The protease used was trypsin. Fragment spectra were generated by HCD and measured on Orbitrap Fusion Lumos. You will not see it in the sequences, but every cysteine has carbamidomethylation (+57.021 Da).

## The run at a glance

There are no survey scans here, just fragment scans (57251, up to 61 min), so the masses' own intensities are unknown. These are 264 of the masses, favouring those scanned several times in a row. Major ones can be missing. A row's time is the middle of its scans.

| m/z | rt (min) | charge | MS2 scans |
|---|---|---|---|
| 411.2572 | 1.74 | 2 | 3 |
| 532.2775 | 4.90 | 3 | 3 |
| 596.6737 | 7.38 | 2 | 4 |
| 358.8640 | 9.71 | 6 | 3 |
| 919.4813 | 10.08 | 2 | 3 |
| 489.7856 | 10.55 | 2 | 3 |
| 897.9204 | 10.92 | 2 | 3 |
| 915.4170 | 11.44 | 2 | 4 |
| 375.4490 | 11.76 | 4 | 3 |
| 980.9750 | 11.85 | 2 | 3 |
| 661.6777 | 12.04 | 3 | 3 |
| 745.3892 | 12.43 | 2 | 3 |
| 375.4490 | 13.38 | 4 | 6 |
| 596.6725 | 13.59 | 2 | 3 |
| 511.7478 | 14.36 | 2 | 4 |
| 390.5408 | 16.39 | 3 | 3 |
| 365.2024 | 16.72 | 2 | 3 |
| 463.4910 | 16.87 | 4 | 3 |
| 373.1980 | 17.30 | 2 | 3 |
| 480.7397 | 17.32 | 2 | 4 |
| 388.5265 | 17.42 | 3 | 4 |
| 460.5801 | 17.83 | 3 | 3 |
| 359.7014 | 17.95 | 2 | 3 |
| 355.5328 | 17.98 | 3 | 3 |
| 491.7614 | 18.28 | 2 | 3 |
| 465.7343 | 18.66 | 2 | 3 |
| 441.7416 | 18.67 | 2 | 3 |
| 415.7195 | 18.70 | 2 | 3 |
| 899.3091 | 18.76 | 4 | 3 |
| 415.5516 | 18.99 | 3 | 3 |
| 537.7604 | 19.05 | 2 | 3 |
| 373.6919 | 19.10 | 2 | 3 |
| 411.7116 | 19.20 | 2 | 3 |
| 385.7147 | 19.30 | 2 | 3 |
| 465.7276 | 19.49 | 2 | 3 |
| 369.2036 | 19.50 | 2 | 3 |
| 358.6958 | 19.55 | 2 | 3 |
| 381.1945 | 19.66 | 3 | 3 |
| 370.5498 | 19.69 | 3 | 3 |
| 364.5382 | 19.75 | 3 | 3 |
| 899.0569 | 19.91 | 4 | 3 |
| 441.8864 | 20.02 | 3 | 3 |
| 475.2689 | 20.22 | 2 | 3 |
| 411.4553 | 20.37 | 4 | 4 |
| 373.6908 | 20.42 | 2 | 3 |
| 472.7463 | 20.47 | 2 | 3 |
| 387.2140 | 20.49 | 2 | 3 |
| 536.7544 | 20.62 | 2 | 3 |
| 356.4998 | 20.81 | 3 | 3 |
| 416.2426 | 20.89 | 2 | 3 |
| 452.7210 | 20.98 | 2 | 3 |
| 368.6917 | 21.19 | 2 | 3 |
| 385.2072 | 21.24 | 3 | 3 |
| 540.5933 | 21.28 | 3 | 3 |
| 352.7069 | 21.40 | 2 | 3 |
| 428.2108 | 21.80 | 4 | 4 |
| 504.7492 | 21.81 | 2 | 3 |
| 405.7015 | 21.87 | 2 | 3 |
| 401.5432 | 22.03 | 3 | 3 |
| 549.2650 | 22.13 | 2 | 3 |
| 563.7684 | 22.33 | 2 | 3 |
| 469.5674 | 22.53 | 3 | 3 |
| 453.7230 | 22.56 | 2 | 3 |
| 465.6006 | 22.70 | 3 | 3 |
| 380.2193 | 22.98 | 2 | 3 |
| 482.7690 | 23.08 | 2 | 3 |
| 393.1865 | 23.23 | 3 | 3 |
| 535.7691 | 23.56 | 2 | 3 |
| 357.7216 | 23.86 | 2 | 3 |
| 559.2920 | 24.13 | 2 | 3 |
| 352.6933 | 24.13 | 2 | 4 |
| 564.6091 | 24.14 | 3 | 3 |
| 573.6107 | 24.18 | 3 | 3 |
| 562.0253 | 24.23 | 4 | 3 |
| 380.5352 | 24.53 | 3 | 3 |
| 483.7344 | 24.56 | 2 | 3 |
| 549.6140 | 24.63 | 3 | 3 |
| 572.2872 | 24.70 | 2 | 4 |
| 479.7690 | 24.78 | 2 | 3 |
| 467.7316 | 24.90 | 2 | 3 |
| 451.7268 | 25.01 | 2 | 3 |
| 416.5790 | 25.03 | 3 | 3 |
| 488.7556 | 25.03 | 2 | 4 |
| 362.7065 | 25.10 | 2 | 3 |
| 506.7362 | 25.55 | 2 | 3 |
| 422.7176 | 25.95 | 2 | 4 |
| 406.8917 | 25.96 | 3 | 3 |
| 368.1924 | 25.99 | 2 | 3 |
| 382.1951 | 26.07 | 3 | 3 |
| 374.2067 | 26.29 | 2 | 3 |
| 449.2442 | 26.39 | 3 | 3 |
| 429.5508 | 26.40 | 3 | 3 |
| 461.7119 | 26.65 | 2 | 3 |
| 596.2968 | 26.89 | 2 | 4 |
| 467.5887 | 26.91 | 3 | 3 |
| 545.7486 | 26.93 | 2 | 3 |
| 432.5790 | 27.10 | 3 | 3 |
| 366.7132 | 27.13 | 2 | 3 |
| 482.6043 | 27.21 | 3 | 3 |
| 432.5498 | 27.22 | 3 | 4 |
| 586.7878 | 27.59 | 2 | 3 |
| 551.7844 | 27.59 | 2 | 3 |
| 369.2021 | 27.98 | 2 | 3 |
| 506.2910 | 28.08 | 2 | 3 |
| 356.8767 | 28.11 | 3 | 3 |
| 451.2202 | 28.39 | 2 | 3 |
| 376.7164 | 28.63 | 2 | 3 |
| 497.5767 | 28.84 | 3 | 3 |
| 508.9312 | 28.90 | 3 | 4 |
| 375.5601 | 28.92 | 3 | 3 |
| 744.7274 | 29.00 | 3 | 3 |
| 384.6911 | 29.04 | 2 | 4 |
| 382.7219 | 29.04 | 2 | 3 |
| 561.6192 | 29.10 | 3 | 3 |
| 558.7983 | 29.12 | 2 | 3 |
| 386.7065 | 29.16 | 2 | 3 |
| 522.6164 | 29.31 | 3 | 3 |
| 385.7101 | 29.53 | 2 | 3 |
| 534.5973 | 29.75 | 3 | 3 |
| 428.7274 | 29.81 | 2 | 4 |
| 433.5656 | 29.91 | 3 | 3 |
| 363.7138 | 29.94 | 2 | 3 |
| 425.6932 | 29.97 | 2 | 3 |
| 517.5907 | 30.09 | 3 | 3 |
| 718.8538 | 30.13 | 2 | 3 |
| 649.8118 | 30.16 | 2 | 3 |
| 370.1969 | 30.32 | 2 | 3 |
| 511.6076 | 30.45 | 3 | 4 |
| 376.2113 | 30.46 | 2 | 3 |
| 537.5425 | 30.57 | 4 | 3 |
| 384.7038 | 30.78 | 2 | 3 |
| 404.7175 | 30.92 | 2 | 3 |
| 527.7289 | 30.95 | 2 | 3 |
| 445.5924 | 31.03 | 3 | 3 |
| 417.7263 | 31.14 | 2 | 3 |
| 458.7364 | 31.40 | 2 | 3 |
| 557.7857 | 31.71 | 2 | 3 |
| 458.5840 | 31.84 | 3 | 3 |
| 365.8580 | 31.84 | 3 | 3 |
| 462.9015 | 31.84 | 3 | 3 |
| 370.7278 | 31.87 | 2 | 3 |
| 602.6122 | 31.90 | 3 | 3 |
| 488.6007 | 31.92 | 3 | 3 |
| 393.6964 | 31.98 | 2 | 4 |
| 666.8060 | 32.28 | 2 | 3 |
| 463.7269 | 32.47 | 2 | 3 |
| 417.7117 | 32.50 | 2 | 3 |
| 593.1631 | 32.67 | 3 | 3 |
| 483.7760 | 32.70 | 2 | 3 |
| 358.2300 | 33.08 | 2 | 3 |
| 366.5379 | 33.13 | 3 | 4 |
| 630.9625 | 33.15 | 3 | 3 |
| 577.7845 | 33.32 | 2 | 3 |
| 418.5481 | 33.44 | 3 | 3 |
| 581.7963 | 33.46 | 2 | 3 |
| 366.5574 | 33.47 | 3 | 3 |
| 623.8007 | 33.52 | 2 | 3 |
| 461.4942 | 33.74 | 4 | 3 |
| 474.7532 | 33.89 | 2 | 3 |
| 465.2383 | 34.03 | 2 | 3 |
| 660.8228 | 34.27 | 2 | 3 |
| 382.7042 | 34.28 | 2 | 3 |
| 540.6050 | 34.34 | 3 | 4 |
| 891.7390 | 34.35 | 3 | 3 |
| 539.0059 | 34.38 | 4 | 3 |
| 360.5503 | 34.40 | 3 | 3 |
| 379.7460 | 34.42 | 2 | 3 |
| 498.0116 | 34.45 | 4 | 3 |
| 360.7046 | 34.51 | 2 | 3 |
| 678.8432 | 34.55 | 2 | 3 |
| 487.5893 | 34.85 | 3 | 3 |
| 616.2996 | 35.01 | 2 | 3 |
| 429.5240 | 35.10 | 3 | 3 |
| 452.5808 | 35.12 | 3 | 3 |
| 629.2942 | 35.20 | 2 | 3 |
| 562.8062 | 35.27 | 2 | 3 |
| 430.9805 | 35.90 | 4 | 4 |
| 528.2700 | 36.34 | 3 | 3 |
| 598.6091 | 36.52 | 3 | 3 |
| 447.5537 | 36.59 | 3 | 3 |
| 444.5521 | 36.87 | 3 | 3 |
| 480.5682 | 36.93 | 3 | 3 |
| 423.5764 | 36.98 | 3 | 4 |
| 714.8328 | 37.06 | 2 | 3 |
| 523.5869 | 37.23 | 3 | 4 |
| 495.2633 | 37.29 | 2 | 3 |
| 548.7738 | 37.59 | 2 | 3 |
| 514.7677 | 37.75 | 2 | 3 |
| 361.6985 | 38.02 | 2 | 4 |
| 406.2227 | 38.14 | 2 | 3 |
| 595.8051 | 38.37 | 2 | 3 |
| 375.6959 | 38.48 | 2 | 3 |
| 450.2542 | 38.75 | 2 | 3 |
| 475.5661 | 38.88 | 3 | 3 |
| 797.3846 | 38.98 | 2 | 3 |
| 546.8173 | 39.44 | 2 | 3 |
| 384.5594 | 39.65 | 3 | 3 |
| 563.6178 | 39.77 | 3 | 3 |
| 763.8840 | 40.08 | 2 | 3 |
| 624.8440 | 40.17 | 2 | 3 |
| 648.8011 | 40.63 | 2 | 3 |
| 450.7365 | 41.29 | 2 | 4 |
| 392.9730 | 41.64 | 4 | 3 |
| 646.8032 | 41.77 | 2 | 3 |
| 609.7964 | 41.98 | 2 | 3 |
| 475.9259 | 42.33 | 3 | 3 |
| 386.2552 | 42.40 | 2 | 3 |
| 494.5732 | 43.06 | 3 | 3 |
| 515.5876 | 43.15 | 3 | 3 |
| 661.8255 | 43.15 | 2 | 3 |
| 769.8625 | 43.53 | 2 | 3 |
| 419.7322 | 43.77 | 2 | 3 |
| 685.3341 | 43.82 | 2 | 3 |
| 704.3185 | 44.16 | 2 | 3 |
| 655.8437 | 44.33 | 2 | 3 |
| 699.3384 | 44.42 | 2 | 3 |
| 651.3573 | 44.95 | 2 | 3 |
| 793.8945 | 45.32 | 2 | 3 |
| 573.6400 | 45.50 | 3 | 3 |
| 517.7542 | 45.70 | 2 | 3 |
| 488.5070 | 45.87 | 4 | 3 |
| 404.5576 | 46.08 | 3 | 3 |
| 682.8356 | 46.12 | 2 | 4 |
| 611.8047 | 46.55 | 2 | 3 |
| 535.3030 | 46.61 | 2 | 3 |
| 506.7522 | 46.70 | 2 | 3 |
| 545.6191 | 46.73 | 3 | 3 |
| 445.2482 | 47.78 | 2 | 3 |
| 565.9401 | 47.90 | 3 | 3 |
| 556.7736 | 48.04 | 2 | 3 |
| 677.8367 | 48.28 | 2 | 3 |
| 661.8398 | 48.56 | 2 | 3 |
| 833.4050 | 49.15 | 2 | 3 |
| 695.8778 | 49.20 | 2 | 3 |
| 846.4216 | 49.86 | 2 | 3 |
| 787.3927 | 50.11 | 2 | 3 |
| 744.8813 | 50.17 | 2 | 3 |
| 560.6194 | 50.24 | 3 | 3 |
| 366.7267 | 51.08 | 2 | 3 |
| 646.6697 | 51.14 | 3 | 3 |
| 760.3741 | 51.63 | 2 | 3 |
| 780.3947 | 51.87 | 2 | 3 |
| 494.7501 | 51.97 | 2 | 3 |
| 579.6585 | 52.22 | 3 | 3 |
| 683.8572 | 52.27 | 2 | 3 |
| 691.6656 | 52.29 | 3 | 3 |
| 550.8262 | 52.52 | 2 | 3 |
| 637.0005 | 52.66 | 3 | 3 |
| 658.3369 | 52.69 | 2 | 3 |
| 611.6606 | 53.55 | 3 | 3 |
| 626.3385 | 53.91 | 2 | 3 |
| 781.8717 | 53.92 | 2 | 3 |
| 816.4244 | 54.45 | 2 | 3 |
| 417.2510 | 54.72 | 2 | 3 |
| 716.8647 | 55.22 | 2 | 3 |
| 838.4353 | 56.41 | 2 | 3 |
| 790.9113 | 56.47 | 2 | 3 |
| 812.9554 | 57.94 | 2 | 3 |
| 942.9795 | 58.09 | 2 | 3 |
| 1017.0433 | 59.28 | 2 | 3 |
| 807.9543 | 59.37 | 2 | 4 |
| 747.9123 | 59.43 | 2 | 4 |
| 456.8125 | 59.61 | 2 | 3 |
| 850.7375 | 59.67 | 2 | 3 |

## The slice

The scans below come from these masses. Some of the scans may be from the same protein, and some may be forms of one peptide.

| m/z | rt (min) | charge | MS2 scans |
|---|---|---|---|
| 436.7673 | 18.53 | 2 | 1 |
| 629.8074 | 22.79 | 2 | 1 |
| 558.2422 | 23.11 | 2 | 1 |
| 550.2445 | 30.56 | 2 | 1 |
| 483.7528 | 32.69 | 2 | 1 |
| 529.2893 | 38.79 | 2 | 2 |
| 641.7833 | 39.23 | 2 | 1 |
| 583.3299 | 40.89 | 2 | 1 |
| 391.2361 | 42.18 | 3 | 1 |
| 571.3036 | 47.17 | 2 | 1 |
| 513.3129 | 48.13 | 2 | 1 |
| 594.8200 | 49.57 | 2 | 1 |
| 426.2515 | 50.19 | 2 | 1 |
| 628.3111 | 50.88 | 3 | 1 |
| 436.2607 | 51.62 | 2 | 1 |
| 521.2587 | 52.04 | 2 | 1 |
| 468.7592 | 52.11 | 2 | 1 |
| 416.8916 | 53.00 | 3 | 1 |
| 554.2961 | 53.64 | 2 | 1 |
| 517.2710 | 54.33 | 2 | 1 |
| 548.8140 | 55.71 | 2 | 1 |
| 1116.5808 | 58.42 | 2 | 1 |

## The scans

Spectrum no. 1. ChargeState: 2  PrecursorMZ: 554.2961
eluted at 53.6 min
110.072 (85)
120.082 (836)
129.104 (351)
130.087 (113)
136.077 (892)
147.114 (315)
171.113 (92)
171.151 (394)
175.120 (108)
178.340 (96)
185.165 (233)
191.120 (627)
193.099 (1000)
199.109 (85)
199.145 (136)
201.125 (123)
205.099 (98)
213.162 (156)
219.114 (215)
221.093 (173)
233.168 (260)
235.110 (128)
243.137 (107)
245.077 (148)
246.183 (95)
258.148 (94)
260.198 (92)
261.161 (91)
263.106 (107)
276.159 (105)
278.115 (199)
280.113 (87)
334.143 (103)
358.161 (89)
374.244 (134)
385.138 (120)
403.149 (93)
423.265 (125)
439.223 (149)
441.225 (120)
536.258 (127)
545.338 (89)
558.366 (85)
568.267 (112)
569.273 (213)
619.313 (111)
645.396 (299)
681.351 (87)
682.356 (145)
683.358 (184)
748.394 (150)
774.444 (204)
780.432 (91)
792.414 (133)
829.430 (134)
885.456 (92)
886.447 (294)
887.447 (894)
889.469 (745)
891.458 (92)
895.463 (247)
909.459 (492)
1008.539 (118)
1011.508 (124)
Match: AFDESAINLK [0.90]
Matched peaks: imm(F) at 120.082, y1-18 at 129.104, y1-17 at 130.087, y1 at 147.114, a2 at 191.120, b2 at 219.114, y2 at 260.198, b3 at 334.143, y3 at 374.244, DESA internal at 403.149, y5 at 558.366, y6 at 645.396, y7 at 774.444, y8 at 889.469
Probably mixed in: GYGFIEYEK (2+), giving b2 at 221.093, y2 at 276.159, b3 at 278.115, y3 at 439.223, y4 at 568.267, y5 at 681.351

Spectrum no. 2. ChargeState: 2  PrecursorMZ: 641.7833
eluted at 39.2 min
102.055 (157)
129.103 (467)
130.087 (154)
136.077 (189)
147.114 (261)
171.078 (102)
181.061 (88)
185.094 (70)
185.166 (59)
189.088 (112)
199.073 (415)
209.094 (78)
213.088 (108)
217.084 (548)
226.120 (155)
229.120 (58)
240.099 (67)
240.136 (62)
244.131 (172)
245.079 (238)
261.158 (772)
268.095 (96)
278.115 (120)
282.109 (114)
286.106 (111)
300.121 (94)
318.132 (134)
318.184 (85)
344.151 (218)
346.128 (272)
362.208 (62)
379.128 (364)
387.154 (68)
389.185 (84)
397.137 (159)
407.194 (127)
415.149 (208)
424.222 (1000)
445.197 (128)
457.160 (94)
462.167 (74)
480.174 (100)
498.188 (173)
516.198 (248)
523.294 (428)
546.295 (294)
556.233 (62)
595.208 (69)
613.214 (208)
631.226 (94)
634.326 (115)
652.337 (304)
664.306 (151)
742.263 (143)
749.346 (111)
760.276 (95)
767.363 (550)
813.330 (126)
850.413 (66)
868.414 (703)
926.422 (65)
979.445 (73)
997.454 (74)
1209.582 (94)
Match: (-17.03)-QSSETDEVYNK [0.99]
Matched peaks: imm(E) at 102.055, y1-18 at 129.103, y1-17 at 130.087, imm(Y) at 136.077, y1 at 147.114, a2 at 171.078, b2-18 at 181.061, SE-28 internal at 189.088, b2 at 199.073, SE internal at 217.084, EV internal at 229.120, y2-17 at 244.131, DE internal at 245.079, y2 at 261.158, b3-18 at 268.095, YN internal at 278.115, b3 at 286.106, SET-18 internal at 300.121, SET internal at 318.132, DEV internal at 344.151, ETD internal at 346.128, a4 at 387.154, b4-18 at 397.137, y3-17 at 407.194, b4 at 415.149, y3 at 424.222, TDEV internal at 445.197, b5-18 at 498.188, b5 at 516.198, y4 at 523.294, b6-18 at 613.214, b6 at 631.226, y5-18 at 634.326, y5 at 652.337, b7-18 at 742.263, y6-18 at 749.346, b7 at 760.276, y6 at 767.363, y7 at 868.414, y8-18 at 979.445, y8 at 997.454

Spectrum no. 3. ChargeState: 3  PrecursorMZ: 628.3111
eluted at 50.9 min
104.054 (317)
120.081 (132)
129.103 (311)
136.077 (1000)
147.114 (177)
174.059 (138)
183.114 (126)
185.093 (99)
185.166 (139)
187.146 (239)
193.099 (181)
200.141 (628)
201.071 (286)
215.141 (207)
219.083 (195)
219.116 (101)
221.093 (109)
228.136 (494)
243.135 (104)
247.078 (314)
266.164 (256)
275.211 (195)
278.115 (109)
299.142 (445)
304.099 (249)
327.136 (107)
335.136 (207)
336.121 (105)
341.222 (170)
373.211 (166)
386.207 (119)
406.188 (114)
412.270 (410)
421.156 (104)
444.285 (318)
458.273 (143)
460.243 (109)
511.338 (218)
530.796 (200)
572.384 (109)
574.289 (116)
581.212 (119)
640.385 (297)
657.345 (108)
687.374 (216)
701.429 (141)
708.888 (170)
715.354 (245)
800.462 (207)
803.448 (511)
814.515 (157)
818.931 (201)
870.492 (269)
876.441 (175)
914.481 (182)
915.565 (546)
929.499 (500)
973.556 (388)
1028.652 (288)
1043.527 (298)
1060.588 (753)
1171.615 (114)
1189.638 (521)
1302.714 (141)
Match: MDGYNLESGLYEVHKK [0.99]
Matched peaks: imm(M) at 104.054, y1-18 at 129.103, imm(Y) at 136.077, y1 at 147.114, GY-28 internal at 193.099, NL-28 internal at 200.141, LE-28 internal at 215.141, a2 at 219.083, GY internal at 221.093, NL internal at 228.136, LE internal at 243.135, b2 at 247.078, HK internal at 266.164, y2 at 275.211, YN internal at 278.115, b3 at 304.099, GYN internal at 335.136, DGY internal at 336.121, y3 at 412.270, y4 at 511.338, y9^2 at 530.796, b5 at 581.212, y5 at 640.385, y12^2 at 708.888, y6 at 803.448, y14^2 at 818.931, y15^2 at 876.441, y8 at 973.556, y9 at 1060.588, y10-18 at 1171.615, y10 at 1189.638, y11 at 1302.714

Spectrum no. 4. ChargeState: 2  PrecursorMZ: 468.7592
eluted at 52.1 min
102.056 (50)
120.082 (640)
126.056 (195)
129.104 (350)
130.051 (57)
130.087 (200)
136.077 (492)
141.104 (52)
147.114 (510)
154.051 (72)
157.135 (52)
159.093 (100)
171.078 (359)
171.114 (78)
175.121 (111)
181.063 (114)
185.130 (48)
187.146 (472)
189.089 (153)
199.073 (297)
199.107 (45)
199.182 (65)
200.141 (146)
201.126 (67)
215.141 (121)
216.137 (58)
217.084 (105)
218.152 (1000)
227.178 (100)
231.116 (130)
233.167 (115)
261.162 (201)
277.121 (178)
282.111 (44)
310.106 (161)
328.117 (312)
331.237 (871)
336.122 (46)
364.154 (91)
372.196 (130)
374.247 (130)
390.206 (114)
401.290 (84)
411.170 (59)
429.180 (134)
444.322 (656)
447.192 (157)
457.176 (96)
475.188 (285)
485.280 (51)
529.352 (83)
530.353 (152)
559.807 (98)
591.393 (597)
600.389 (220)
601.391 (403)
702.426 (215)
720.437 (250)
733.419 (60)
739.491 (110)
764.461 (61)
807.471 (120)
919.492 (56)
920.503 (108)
Match: ESEFLLAK [0.99]
Matched peaks: a1 at 102.056, imm(F) at 120.082, y1-18 at 129.104, y1-17 at 130.087, y1 at 147.114, LA-28 internal at 157.135, LA internal at 185.130, a2 at 189.089, b2-18 at 199.073, LL-28 internal at 199.182, y2-18 at 200.141, y2-17 at 201.126, b2 at 217.084, y2 at 218.152, LL internal at 227.178, FL-28 internal at 233.167, FL internal at 261.162, EF internal at 277.121, b3-18 at 328.117, y3 at 331.237, SEF internal at 364.154, EFL-18 internal at 372.196, FLL internal at 374.247, EFL internal at 390.206, y4 at 444.322, b4-18 at 475.188, y5 at 591.393, y6-18 at 702.426, y6 at 720.437, y7 at 807.471
Probably mixed in: DGYAQILR (2+), giving y1 at 175.121, b3 at 336.122, y3 at 401.290, y4 at 529.352, y5 at 600.389

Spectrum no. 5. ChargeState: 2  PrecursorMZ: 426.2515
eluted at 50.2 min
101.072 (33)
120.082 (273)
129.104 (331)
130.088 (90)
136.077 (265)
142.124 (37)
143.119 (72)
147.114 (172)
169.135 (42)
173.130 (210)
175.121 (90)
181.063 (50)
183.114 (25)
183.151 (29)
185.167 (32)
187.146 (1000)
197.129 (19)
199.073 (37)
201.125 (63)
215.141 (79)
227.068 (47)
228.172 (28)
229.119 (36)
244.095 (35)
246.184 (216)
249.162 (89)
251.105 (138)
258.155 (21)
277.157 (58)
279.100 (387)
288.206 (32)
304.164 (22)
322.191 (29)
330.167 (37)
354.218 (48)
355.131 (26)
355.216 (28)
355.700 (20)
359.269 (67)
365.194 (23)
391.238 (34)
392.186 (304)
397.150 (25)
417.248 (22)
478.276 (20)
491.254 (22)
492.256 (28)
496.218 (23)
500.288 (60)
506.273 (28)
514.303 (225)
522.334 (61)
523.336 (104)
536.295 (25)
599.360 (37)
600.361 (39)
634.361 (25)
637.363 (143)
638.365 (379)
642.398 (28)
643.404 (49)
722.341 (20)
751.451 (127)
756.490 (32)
Match: TLDYLVK [0.99]
Matched peaks: y1-18 at 129.104, y1-17 at 130.088, imm(Y) at 136.077, y1 at 147.114, a2 at 187.146, b2-18 at 197.129, b2 at 215.141, y2-18 at 228.172, y2 at 246.184, b3 at 330.167, y3 at 359.269, LDY internal at 392.186, p-18^2 at 417.248, DYLV internal at 491.254, y4 at 522.334, y5 at 637.363

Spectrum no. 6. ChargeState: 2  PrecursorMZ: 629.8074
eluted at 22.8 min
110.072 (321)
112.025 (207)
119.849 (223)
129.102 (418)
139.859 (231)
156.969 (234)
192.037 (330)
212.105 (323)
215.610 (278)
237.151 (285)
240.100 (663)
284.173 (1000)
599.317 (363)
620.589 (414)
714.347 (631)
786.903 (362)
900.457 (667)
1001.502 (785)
Match: EQTSVDSLDHK [0.99]
Matched peaks: imm(H) at 110.072, y1-18 at 129.102, b2-18 at 240.100, y2 at 284.173, y5 at 599.317, y6 at 714.347, y8 at 900.457, y9 at 1001.502

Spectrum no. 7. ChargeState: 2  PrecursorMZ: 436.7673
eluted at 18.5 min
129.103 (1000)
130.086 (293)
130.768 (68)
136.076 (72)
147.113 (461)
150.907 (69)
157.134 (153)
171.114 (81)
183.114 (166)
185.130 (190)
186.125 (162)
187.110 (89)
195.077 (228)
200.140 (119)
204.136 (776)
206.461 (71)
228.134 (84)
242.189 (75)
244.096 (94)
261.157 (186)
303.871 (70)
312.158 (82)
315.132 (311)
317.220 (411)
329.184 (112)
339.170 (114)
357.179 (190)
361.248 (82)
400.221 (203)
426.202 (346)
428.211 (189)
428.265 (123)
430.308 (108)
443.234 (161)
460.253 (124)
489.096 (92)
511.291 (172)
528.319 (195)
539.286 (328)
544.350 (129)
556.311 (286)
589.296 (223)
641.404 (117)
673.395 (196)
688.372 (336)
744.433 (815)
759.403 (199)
Match: KAENILGK [0.99]
Matched peaks: y1-18 at 129.103, y1-17 at 130.086, y1 at 147.113, LG internal at 171.114, b2-17 at 183.114, y2-18 at 186.125, y2-17 at 187.110, b2 at 200.140, y2 at 204.136, EN internal at 244.096, b3-17 at 312.158, AEN internal at 315.132, y3 at 317.220, b3 at 329.184, ENI-18 internal at 339.170, ENI internal at 357.179, b4-17 at 426.202, y4 at 430.308, b4 at 443.234, a5 at 528.319, b5-17 at 539.286, y5 at 544.350, b5 at 556.311, y6 at 673.395, y7 at 744.433

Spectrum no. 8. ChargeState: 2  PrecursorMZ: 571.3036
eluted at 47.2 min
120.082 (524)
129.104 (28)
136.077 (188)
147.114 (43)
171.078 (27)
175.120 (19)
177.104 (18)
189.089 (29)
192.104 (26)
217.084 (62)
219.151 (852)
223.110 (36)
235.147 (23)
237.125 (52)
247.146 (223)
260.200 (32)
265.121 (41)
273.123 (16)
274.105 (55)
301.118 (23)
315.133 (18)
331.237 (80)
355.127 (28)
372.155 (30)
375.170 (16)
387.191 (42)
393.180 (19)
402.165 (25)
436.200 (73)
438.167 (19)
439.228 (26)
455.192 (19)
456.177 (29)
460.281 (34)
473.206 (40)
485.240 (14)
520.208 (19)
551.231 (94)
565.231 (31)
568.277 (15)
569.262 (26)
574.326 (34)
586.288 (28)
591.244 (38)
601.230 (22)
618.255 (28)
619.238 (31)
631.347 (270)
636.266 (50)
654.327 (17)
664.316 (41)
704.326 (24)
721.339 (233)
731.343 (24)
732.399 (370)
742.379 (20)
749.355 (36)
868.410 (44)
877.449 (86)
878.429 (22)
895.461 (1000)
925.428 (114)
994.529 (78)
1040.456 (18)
Match: FVYTGNEALK [0.99]
Matched peaks: imm(F) at 120.082, y1-18 at 129.104, imm(Y) at 136.077, y1 at 147.114, a2 at 219.151, YT-28 internal at 237.125, b2 at 247.146, y2 at 260.200, YT internal at 265.121, TGN internal at 273.123, GNE internal at 301.118, NEA internal at 315.133, y3 at 331.237, GNEA internal at 372.155, TGNE internal at 402.165, y8-18^2 at 439.228, y4 at 460.281, b5 at 568.277, y5 at 574.326, y6 at 631.347, b6-18 at 664.316, y7 at 732.399, y8-18 at 877.449, y8-17 at 878.429, y8 at 895.461, y9 at 994.529
Probably mixed in: TDGFGIDTCR (2+), giving y1 at 175.120, b2 at 217.084, b3 at 274.105, y3 at 436.200, y4 at 551.231, y6 at 721.339, y7 at 868.410, y8 at 925.428, y9 at 1040.456

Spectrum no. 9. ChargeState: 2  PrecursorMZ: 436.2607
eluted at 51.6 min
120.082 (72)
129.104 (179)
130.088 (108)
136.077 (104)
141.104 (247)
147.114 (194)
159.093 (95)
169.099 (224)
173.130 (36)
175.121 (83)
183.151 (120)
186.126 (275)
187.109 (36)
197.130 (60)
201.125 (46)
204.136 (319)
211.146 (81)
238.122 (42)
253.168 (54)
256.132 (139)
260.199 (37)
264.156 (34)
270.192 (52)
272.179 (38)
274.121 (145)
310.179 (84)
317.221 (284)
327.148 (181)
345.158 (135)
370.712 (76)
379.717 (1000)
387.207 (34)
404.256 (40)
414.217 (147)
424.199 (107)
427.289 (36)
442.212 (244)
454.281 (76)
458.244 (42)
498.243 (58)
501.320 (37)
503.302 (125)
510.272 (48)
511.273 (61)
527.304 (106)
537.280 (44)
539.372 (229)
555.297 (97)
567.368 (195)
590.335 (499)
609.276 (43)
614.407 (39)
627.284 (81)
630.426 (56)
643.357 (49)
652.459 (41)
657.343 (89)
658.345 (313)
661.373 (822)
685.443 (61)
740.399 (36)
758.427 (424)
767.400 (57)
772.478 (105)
Match: LPASWIGK [0.99]
Matched peaks: y1-18 at 129.104, y1-17 at 130.088, PA-28 internal at 141.104, y1 at 147.114, imm(W) at 159.093, PA internal at 169.099, a2 at 183.151, y2-18 at 186.126, y2-17 at 187.109, y2 at 204.136, b2 at 211.146, PAS-18 internal at 238.122, PAS internal at 256.132, SW internal at 274.121, y3 at 317.221, ASW-18 internal at 327.148, ASW internal at 345.158, y7-18^2 at 370.712, y7^2 at 379.717, SWI internal at 387.207, PASW internal at 442.212, ASWI internal at 458.244, y4 at 503.302, a5 at 527.304, b5 at 555.297, y5 at 590.335, y6-18 at 643.357, y6 at 661.373, y7 at 758.427
Probably mixed in: VSALNVLR (2+), giving y1 at 175.121, y4 at 501.320, y5 at 614.407, y6 at 685.443, y7 at 772.478

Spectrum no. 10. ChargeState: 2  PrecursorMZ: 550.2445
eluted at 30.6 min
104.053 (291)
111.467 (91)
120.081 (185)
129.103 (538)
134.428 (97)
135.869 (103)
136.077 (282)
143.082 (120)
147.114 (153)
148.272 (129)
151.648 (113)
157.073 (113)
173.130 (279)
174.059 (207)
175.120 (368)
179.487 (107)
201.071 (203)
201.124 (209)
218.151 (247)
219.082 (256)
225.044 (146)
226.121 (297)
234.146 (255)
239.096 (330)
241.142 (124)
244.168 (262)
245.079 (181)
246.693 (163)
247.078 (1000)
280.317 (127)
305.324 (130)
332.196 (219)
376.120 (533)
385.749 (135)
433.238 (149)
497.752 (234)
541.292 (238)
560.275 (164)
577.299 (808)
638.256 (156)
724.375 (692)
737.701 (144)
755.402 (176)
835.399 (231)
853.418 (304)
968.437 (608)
Match: MDEFGSTNKA [0.99]
Matched peaks: imm(M) at 104.053, imm(F) at 120.081, y2-17 at 201.124, y2 at 218.151, a2 at 219.082, DE internal at 245.079, b2 at 247.078, y3 at 332.196, b3 at 376.120, y4 at 433.238, y6-17 at 560.275, y6 at 577.299, y7 at 724.375, y8-18 at 835.399, y8 at 853.418, y9 at 968.437

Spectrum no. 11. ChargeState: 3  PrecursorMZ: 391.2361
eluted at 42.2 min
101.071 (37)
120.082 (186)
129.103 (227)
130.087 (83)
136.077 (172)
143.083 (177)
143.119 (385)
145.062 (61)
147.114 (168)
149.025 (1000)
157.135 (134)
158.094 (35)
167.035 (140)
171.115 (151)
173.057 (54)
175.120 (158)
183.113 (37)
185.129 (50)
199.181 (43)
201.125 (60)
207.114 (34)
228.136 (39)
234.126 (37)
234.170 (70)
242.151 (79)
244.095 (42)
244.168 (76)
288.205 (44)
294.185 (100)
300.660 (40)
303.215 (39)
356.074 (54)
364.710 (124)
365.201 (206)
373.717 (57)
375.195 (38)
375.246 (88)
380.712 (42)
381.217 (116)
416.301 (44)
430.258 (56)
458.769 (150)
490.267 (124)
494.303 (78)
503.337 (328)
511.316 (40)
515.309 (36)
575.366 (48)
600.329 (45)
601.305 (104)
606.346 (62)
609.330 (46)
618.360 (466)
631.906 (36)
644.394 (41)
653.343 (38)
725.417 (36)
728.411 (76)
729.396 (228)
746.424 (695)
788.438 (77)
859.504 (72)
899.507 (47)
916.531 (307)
Match: AALGIQDSLRK [0.99]
Matched peaks: imm(Q) at 101.071, y1-18 at 129.103, y1-17 at 130.087, b2 at 143.083, LG-28 internal at 143.119, y1 at 147.114, AL-28 internal at 157.135, LG internal at 171.115, SL-18 internal at 183.113, AL internal at 185.129, SL internal at 201.125, IQ internal at 242.151, QD internal at 244.095, y2 at 303.215, y6-18^2 at 364.710, y6-17^2 at 365.201, y6^2 at 373.717, y3 at 416.301, y7^2 at 430.258, y8^2 at 458.769, y4 at 503.337, y9^2 at 515.309, y5 at 618.360, y6-18 at 728.411, y6-17 at 729.396, y6 at 746.424, y7 at 859.504, y8-17 at 899.507, y8 at 916.531

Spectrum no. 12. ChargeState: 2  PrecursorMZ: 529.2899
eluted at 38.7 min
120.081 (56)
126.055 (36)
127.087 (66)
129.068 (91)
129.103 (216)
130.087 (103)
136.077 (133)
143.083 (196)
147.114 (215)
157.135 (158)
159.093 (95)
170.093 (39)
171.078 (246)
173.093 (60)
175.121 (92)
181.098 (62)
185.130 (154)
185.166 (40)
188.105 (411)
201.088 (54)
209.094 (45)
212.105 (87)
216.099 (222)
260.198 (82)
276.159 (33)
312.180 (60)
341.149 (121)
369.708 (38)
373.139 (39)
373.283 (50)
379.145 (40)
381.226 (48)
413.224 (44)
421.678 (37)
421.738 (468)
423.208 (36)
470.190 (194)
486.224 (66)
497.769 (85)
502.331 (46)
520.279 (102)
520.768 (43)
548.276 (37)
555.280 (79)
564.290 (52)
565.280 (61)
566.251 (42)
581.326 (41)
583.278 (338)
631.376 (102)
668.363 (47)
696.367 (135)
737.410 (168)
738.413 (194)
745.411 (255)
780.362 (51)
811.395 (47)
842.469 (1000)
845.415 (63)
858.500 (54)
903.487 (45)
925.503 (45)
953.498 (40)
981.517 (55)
Match: NTPNEELIK [0.90]
Matched peaks: y1-18 at 129.103, y1-17 at 130.087, y1 at 147.114, a2 at 188.105, PN internal at 212.105, b2 at 216.099, y2 at 260.198, PNE internal at 341.149, NEE internal at 373.139, y3 at 373.283, y7-17^2 at 413.224, y7^2 at 421.738, PNEE internal at 470.190, NEEL internal at 486.224, y4 at 502.331, p-18^2 at 520.279, p-17^2 at 520.768, PNEEL internal at 583.278, y5 at 631.376, PNEELI internal at 696.367, y6 at 745.411, b7-18 at 780.362, y7 at 842.469, y8-18 at 925.503

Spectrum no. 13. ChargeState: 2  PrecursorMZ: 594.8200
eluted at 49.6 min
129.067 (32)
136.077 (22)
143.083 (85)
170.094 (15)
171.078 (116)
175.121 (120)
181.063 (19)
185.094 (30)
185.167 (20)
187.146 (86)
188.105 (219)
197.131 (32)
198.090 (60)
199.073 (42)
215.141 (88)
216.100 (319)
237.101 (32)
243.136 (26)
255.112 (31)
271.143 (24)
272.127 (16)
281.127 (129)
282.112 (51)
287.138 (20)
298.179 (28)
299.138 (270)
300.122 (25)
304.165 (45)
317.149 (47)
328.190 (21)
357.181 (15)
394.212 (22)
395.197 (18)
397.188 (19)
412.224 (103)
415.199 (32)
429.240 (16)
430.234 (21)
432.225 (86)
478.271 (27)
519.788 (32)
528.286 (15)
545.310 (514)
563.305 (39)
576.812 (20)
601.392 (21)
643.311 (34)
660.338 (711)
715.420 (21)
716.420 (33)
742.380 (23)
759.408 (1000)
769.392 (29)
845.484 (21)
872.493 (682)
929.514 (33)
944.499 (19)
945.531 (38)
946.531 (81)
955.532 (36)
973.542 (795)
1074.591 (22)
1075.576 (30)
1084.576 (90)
Match: NTTLVDLQER [0.99]
Matched peaks: y1 at 175.121, TL-28 internal at 187.146, a2 at 188.105, TL-18 internal at 197.131, b2-18 at 198.090, b2-17 at 199.073, TL internal at 215.141, b2 at 216.100, y2-17 at 287.138, b3-18 at 299.138, b3-17 at 300.122, y2 at 304.165, b3 at 317.149, LVD internal at 328.190, DLQ internal at 357.181, b4-18 at 412.224, y3-17 at 415.199, TLVD internal at 429.240, b4 at 430.234, y3 at 432.225, y8-18^2 at 478.271, y4-17 at 528.286, y4 at 545.310, y5-17 at 643.311, y5 at 660.338, y6-17 at 742.380, y6 at 759.408, y7 at 872.493, y8-18 at 955.532, y8 at 973.542, y9 at 1074.591

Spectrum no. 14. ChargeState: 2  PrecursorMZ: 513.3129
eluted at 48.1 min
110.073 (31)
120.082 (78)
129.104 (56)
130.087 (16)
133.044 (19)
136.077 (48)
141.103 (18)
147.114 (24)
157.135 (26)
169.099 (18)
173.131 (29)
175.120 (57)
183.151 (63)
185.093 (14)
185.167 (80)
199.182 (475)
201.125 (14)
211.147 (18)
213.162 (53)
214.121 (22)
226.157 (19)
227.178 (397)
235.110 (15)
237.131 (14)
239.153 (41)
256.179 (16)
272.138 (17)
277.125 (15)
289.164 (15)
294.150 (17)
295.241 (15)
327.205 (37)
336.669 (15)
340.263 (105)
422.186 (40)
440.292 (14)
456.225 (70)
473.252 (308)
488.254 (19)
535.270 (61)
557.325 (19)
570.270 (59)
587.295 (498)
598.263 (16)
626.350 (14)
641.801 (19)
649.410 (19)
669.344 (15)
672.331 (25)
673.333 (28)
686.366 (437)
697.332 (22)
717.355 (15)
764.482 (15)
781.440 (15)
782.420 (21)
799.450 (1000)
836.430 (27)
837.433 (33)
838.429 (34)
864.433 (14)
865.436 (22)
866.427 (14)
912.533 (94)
Match: IILVNPSNR [0.99]
Matched peaks: y1 at 175.120, PS internal at 185.093, LV-28 internal at 185.167, a2 at 199.182, LV internal at 213.162, VN internal at 214.121, b2 at 227.178, y4^2 at 237.131, y2-17 at 272.138, y2 at 289.164, y5^2 at 294.150, LVN internal at 327.205, b3 at 340.263, ILVN internal at 440.292, y4-17 at 456.225, y4 at 473.252, y5-17 at 570.270, y5 at 587.295, y6-17 at 669.344, y6 at 686.366, y7-18 at 781.440, y7-17 at 782.420, y7 at 799.450, y8 at 912.533
Probably mixed in: VRPGFCFHLCSR (3+), giving b2 at 256.179, y3 at 422.186, y4 at 535.270, b5 at 557.325, y5 at 672.331, b6 at 717.355

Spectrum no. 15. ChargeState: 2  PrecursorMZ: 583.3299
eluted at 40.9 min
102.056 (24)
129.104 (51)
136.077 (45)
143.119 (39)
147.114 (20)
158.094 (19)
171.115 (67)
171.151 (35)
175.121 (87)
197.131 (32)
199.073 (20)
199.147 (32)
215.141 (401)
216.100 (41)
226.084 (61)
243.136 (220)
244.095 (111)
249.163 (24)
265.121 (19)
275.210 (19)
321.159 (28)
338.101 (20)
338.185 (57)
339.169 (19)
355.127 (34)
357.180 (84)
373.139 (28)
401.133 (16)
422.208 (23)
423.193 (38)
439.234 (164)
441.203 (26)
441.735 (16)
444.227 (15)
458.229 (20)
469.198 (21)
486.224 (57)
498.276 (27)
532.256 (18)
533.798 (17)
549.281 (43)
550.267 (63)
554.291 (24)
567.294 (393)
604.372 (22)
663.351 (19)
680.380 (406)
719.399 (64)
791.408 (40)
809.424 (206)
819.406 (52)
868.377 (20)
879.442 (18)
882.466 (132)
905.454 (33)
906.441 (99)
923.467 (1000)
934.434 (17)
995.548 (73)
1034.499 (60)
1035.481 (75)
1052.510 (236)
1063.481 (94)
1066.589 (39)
Match: VALYDESLKK [0.90]
Matched peaks: imm(E) at 102.056, y1-18 at 129.104, imm(Y) at 136.077, a2 at 143.119, y1 at 147.114, b2 at 171.115, y2 at 275.210, y7^2 at 441.735, y8^2 at 498.276, y9^2 at 533.798, y5 at 604.372, y6 at 719.399, y7 at 882.466, y8 at 995.548, y9 at 1066.589

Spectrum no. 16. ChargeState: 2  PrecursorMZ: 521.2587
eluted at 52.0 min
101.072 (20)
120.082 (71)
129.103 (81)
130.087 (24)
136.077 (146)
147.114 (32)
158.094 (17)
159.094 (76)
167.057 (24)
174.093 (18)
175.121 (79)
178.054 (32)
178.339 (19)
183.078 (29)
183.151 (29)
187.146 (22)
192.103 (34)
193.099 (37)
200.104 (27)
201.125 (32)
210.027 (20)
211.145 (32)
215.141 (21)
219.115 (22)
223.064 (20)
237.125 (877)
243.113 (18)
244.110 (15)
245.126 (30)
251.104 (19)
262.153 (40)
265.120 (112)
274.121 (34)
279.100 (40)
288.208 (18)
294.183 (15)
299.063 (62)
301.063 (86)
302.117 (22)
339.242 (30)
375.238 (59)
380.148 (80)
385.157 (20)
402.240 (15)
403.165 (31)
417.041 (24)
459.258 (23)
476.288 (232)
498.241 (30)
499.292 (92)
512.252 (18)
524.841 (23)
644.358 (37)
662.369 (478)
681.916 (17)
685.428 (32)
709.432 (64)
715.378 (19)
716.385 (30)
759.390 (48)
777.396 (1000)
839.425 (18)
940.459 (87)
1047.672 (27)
Match: TYDWTISR [0.99]
Matched peaks: imm(Y) at 136.077, y1-17 at 158.094, imm(W) at 159.094, y1 at 175.121, TI-28 internal at 187.146, IS internal at 201.125, TI internal at 215.141, a2 at 237.125, y2-17 at 245.126, YD-28 internal at 251.104, y2 at 262.153, b2 at 265.120, DW-28 internal at 274.121, YD internal at 279.100, DW internal at 302.117, y3 at 375.238, b3 at 380.148, DWT-18 internal at 385.157, DWT internal at 403.165, y4-17 at 459.258, y4 at 476.288, p-18^2 at 512.252, y5-18 at 644.358, y5 at 662.369, y6-18 at 759.390, y6 at 777.396, y7 at 940.459
Probably mixed in: AQGWAPLKPLPPSAK (3+), giving y1 at 147.114, b2 at 200.104, y4 at 402.240, y5 at 499.292, y7 at 709.432, y10 at 1047.672

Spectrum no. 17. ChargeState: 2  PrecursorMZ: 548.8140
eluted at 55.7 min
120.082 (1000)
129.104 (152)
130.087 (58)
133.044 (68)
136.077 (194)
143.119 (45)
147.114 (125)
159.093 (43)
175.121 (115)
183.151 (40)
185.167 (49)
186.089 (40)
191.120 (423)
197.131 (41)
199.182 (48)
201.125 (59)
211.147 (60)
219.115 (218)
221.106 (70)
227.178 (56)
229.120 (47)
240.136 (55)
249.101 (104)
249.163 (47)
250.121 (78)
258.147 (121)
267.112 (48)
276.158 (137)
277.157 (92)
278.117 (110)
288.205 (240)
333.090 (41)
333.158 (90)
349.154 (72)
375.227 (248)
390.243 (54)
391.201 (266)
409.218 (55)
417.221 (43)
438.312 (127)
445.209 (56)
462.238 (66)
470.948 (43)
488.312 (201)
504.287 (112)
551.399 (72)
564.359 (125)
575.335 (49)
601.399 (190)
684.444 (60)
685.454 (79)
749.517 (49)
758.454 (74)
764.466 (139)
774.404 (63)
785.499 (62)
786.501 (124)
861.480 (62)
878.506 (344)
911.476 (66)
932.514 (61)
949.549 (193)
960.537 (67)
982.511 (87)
Match: FANYLIVEK [0.90]
Matched peaks: imm(F) at 120.082, y1-18 at 129.104, y1-17 at 130.087, imm(Y) at 136.077, y1 at 147.114, AN internal at 186.089, a2 at 191.120, LI-28 internal at 199.182, VE-28 internal at 201.125, b2 at 219.115, LI internal at 227.178, VE internal at 229.120, YL-28 internal at 249.163, NY-28 internal at 250.121, y2-18 at 258.147, y2 at 276.158, YL internal at 277.157, NY internal at 278.117, b3 at 333.158, ANY internal at 349.154, y3 at 375.227, YLI internal at 390.243, NYL internal at 391.201, ANYL internal at 462.238, y4 at 488.312, NYLI internal at 504.287, y5 at 601.399, y6 at 764.466, y7-17 at 861.480, y7 at 878.506, y8-17 at 932.514, y8 at 949.549

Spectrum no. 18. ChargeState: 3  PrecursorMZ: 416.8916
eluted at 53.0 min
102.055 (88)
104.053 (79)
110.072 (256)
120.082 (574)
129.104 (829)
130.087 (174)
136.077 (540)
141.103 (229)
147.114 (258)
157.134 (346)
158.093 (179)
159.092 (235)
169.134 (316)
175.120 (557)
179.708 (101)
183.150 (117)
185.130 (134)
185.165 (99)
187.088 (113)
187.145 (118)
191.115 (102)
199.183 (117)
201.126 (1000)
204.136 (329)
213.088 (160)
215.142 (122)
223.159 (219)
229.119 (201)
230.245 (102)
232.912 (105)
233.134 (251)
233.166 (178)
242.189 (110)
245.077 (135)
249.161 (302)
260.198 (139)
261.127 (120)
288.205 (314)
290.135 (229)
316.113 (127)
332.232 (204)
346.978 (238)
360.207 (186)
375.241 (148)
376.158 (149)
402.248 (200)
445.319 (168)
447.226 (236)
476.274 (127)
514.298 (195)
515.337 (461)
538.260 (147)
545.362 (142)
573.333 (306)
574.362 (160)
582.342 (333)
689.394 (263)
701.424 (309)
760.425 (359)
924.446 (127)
Match: M(+15.99)LDIADELKGK [0.99]
Matched peaks: imm(E) at 102.055, imm(M) at 104.053, y1-18 at 129.104, y1-17 at 130.087, y1 at 147.114, y2 at 204.136, y4^2 at 223.159, a2 at 233.134, b2 at 261.127, y3 at 332.232, b3 at 376.158, y4 at 445.319, y5 at 574.362, y6 at 689.394, y7 at 760.425

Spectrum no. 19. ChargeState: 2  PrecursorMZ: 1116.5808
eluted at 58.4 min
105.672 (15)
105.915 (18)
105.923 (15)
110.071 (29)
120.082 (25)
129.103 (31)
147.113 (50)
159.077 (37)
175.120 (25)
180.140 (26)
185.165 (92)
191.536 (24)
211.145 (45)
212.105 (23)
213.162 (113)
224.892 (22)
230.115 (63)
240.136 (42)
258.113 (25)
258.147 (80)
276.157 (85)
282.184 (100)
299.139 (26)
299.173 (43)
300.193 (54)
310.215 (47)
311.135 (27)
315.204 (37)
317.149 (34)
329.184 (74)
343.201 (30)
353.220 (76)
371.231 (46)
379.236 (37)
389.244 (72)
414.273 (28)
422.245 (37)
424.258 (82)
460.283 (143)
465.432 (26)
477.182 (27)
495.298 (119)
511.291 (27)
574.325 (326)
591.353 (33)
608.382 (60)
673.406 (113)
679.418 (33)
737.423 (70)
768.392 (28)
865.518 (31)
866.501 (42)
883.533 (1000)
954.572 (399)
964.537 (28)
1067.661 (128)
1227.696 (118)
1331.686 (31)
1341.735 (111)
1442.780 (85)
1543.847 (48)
Match: IVSAASCTTNCLAPLVNALEK [0.99]
Matched peaks: y1-18 at 129.103, y1 at 147.113, SA internal at 159.077, a2 at 185.165, PL internal at 211.145, SAA-18 internal at 212.105, b2 at 213.162, SAA internal at 230.115, y2-18 at 258.147, y2 at 276.157, b3-18 at 282.184, TTN-18 internal at 299.139, NAL internal at 299.173, b3 at 300.193, PLV internal at 310.215, TTN internal at 317.149, VSAA internal at 329.184, b4-18 at 353.220, b4 at 371.231, y3 at 389.244, b5-18 at 424.258, y4 at 460.283, CTTN internal at 477.182, PLVNA internal at 495.298, b6-18 at 511.291, y5 at 574.325, PLVNAL internal at 608.382, y6 at 673.406, y8-18 at 865.518, y8-17 at 866.501, y8 at 883.533, y9 at 954.572, y10 at 1067.661, y11 at 1227.696, y12 at 1341.735, y13 at 1442.780, y14 at 1543.847

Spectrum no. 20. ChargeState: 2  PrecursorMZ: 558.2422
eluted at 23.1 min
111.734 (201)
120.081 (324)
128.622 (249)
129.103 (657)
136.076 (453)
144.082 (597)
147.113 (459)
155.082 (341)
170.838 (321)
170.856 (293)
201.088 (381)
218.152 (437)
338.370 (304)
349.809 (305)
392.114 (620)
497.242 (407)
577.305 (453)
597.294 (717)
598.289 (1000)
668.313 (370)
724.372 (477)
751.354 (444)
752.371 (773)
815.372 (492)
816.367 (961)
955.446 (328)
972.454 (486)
Relative to scan 10, the neutral mass is about 16.00 Da heavier. Shared peaks include scan 10's y2, y6 and y7. Moved by the same mass: scan 10's b3 to 392.114.
Match: M(+15.99)DEFGSTNKA [0.90]
Matched peaks: imm(F) at 120.081, y2 at 218.152, b3 at 392.114, y6 at 577.305, y7 at 724.372

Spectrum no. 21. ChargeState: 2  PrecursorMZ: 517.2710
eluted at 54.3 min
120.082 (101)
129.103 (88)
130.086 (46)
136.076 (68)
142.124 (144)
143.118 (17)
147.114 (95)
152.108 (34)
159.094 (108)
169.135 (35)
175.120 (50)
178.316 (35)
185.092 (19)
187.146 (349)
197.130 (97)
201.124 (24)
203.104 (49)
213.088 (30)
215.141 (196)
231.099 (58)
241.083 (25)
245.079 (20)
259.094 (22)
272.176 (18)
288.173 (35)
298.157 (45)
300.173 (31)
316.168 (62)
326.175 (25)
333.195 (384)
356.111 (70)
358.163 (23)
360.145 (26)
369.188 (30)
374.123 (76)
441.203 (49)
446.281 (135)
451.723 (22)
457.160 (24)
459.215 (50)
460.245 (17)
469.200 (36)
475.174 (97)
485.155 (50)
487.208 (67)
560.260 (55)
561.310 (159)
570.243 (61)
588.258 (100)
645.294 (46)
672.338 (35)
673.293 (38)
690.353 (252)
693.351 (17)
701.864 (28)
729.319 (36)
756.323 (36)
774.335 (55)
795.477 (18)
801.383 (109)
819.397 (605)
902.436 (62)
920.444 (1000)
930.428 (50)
Match: ITEEDLWK [0.99]
Matched peaks: y1-18 at 129.103, y1-17 at 130.086, y1 at 147.114, imm(W) at 159.094, a2 at 187.146, b2-18 at 197.130, TE-28 internal at 203.104, TE-18 internal at 213.088, b2 at 215.141, TE internal at 231.099, EE-18 internal at 241.083, ED internal at 245.079, EE internal at 259.094, LW-28 internal at 272.176, LW internal at 300.173, y2-17 at 316.168, b3-18 at 326.175, y2 at 333.195, EED-18 internal at 356.111, EDL internal at 358.163, TEE internal at 360.145, EED internal at 374.123, y3 at 446.281, y7-18^2 at 451.723, TEED internal at 475.174, EEDL internal at 487.208, a5 at 560.260, y4 at 561.310, b5-18 at 570.243, b5 at 588.258, y5-18 at 672.338, y5 at 690.353, y6-18 at 801.383, y6 at 819.397, y7-18 at 902.436, y7 at 920.444

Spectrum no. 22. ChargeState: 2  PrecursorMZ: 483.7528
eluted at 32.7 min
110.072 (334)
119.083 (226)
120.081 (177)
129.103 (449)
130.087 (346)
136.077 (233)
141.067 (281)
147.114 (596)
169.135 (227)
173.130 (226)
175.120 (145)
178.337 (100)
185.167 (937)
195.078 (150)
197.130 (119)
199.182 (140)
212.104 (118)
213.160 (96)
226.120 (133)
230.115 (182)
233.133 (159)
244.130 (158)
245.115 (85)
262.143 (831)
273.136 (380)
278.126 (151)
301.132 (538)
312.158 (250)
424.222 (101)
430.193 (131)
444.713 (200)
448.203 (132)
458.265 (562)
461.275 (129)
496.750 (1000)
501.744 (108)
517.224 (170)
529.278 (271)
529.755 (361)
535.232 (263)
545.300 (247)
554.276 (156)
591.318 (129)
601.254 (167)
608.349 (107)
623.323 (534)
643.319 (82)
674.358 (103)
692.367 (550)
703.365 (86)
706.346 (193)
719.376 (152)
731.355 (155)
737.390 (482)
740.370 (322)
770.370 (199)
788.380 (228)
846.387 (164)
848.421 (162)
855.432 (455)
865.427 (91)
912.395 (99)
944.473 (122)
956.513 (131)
Match: TQEFNSLK [0.99]
Matched peaks: imm(F) at 120.081, y1-18 at 129.103, y1-17 at 130.087, y1 at 147.114, b2-18 at 212.104, b2 at 230.115, y7-18^2 at 424.222, y4 at 461.275, y5-17 at 591.318, y5 at 608.349, y6-18 at 719.376, y6 at 737.390, y7-17 at 848.421

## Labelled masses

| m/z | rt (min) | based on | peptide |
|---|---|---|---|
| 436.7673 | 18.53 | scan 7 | KAENILGK |
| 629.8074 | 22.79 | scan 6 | EQTSVDSLDHK |
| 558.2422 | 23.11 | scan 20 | M(+15.99)DEFGSTNKA |
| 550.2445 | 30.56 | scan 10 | MDEFGSTNKA |
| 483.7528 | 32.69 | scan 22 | TQEFNSLK |
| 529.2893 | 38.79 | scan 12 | NTPNEELIK |
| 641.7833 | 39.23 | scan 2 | (-17.03)-QSSETDEVYNK |
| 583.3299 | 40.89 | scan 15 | VALYDESLKK |
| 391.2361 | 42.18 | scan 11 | AALGIQDSLRK |
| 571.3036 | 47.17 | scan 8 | FVYTGNEALK |
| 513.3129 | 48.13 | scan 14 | IILVNPSNR |
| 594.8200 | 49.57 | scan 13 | NTTLVDLQER |
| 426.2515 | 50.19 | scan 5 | TLDYLVK |
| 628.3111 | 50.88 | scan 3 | MDGYNLESGLYEVHKK |
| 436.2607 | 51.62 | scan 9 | LPASWIGK |
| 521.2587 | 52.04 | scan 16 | TYDWTISR |
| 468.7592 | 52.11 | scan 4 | ESEFLLAK |
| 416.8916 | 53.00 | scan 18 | M(+15.99)LDIADELKGK |
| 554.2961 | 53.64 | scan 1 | AFDESAINLK |
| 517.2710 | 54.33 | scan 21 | ITEEDLWK |
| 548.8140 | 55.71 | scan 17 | FANYLIVEK |
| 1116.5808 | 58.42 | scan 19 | IVSAASCTTNCLAPLVNALEK |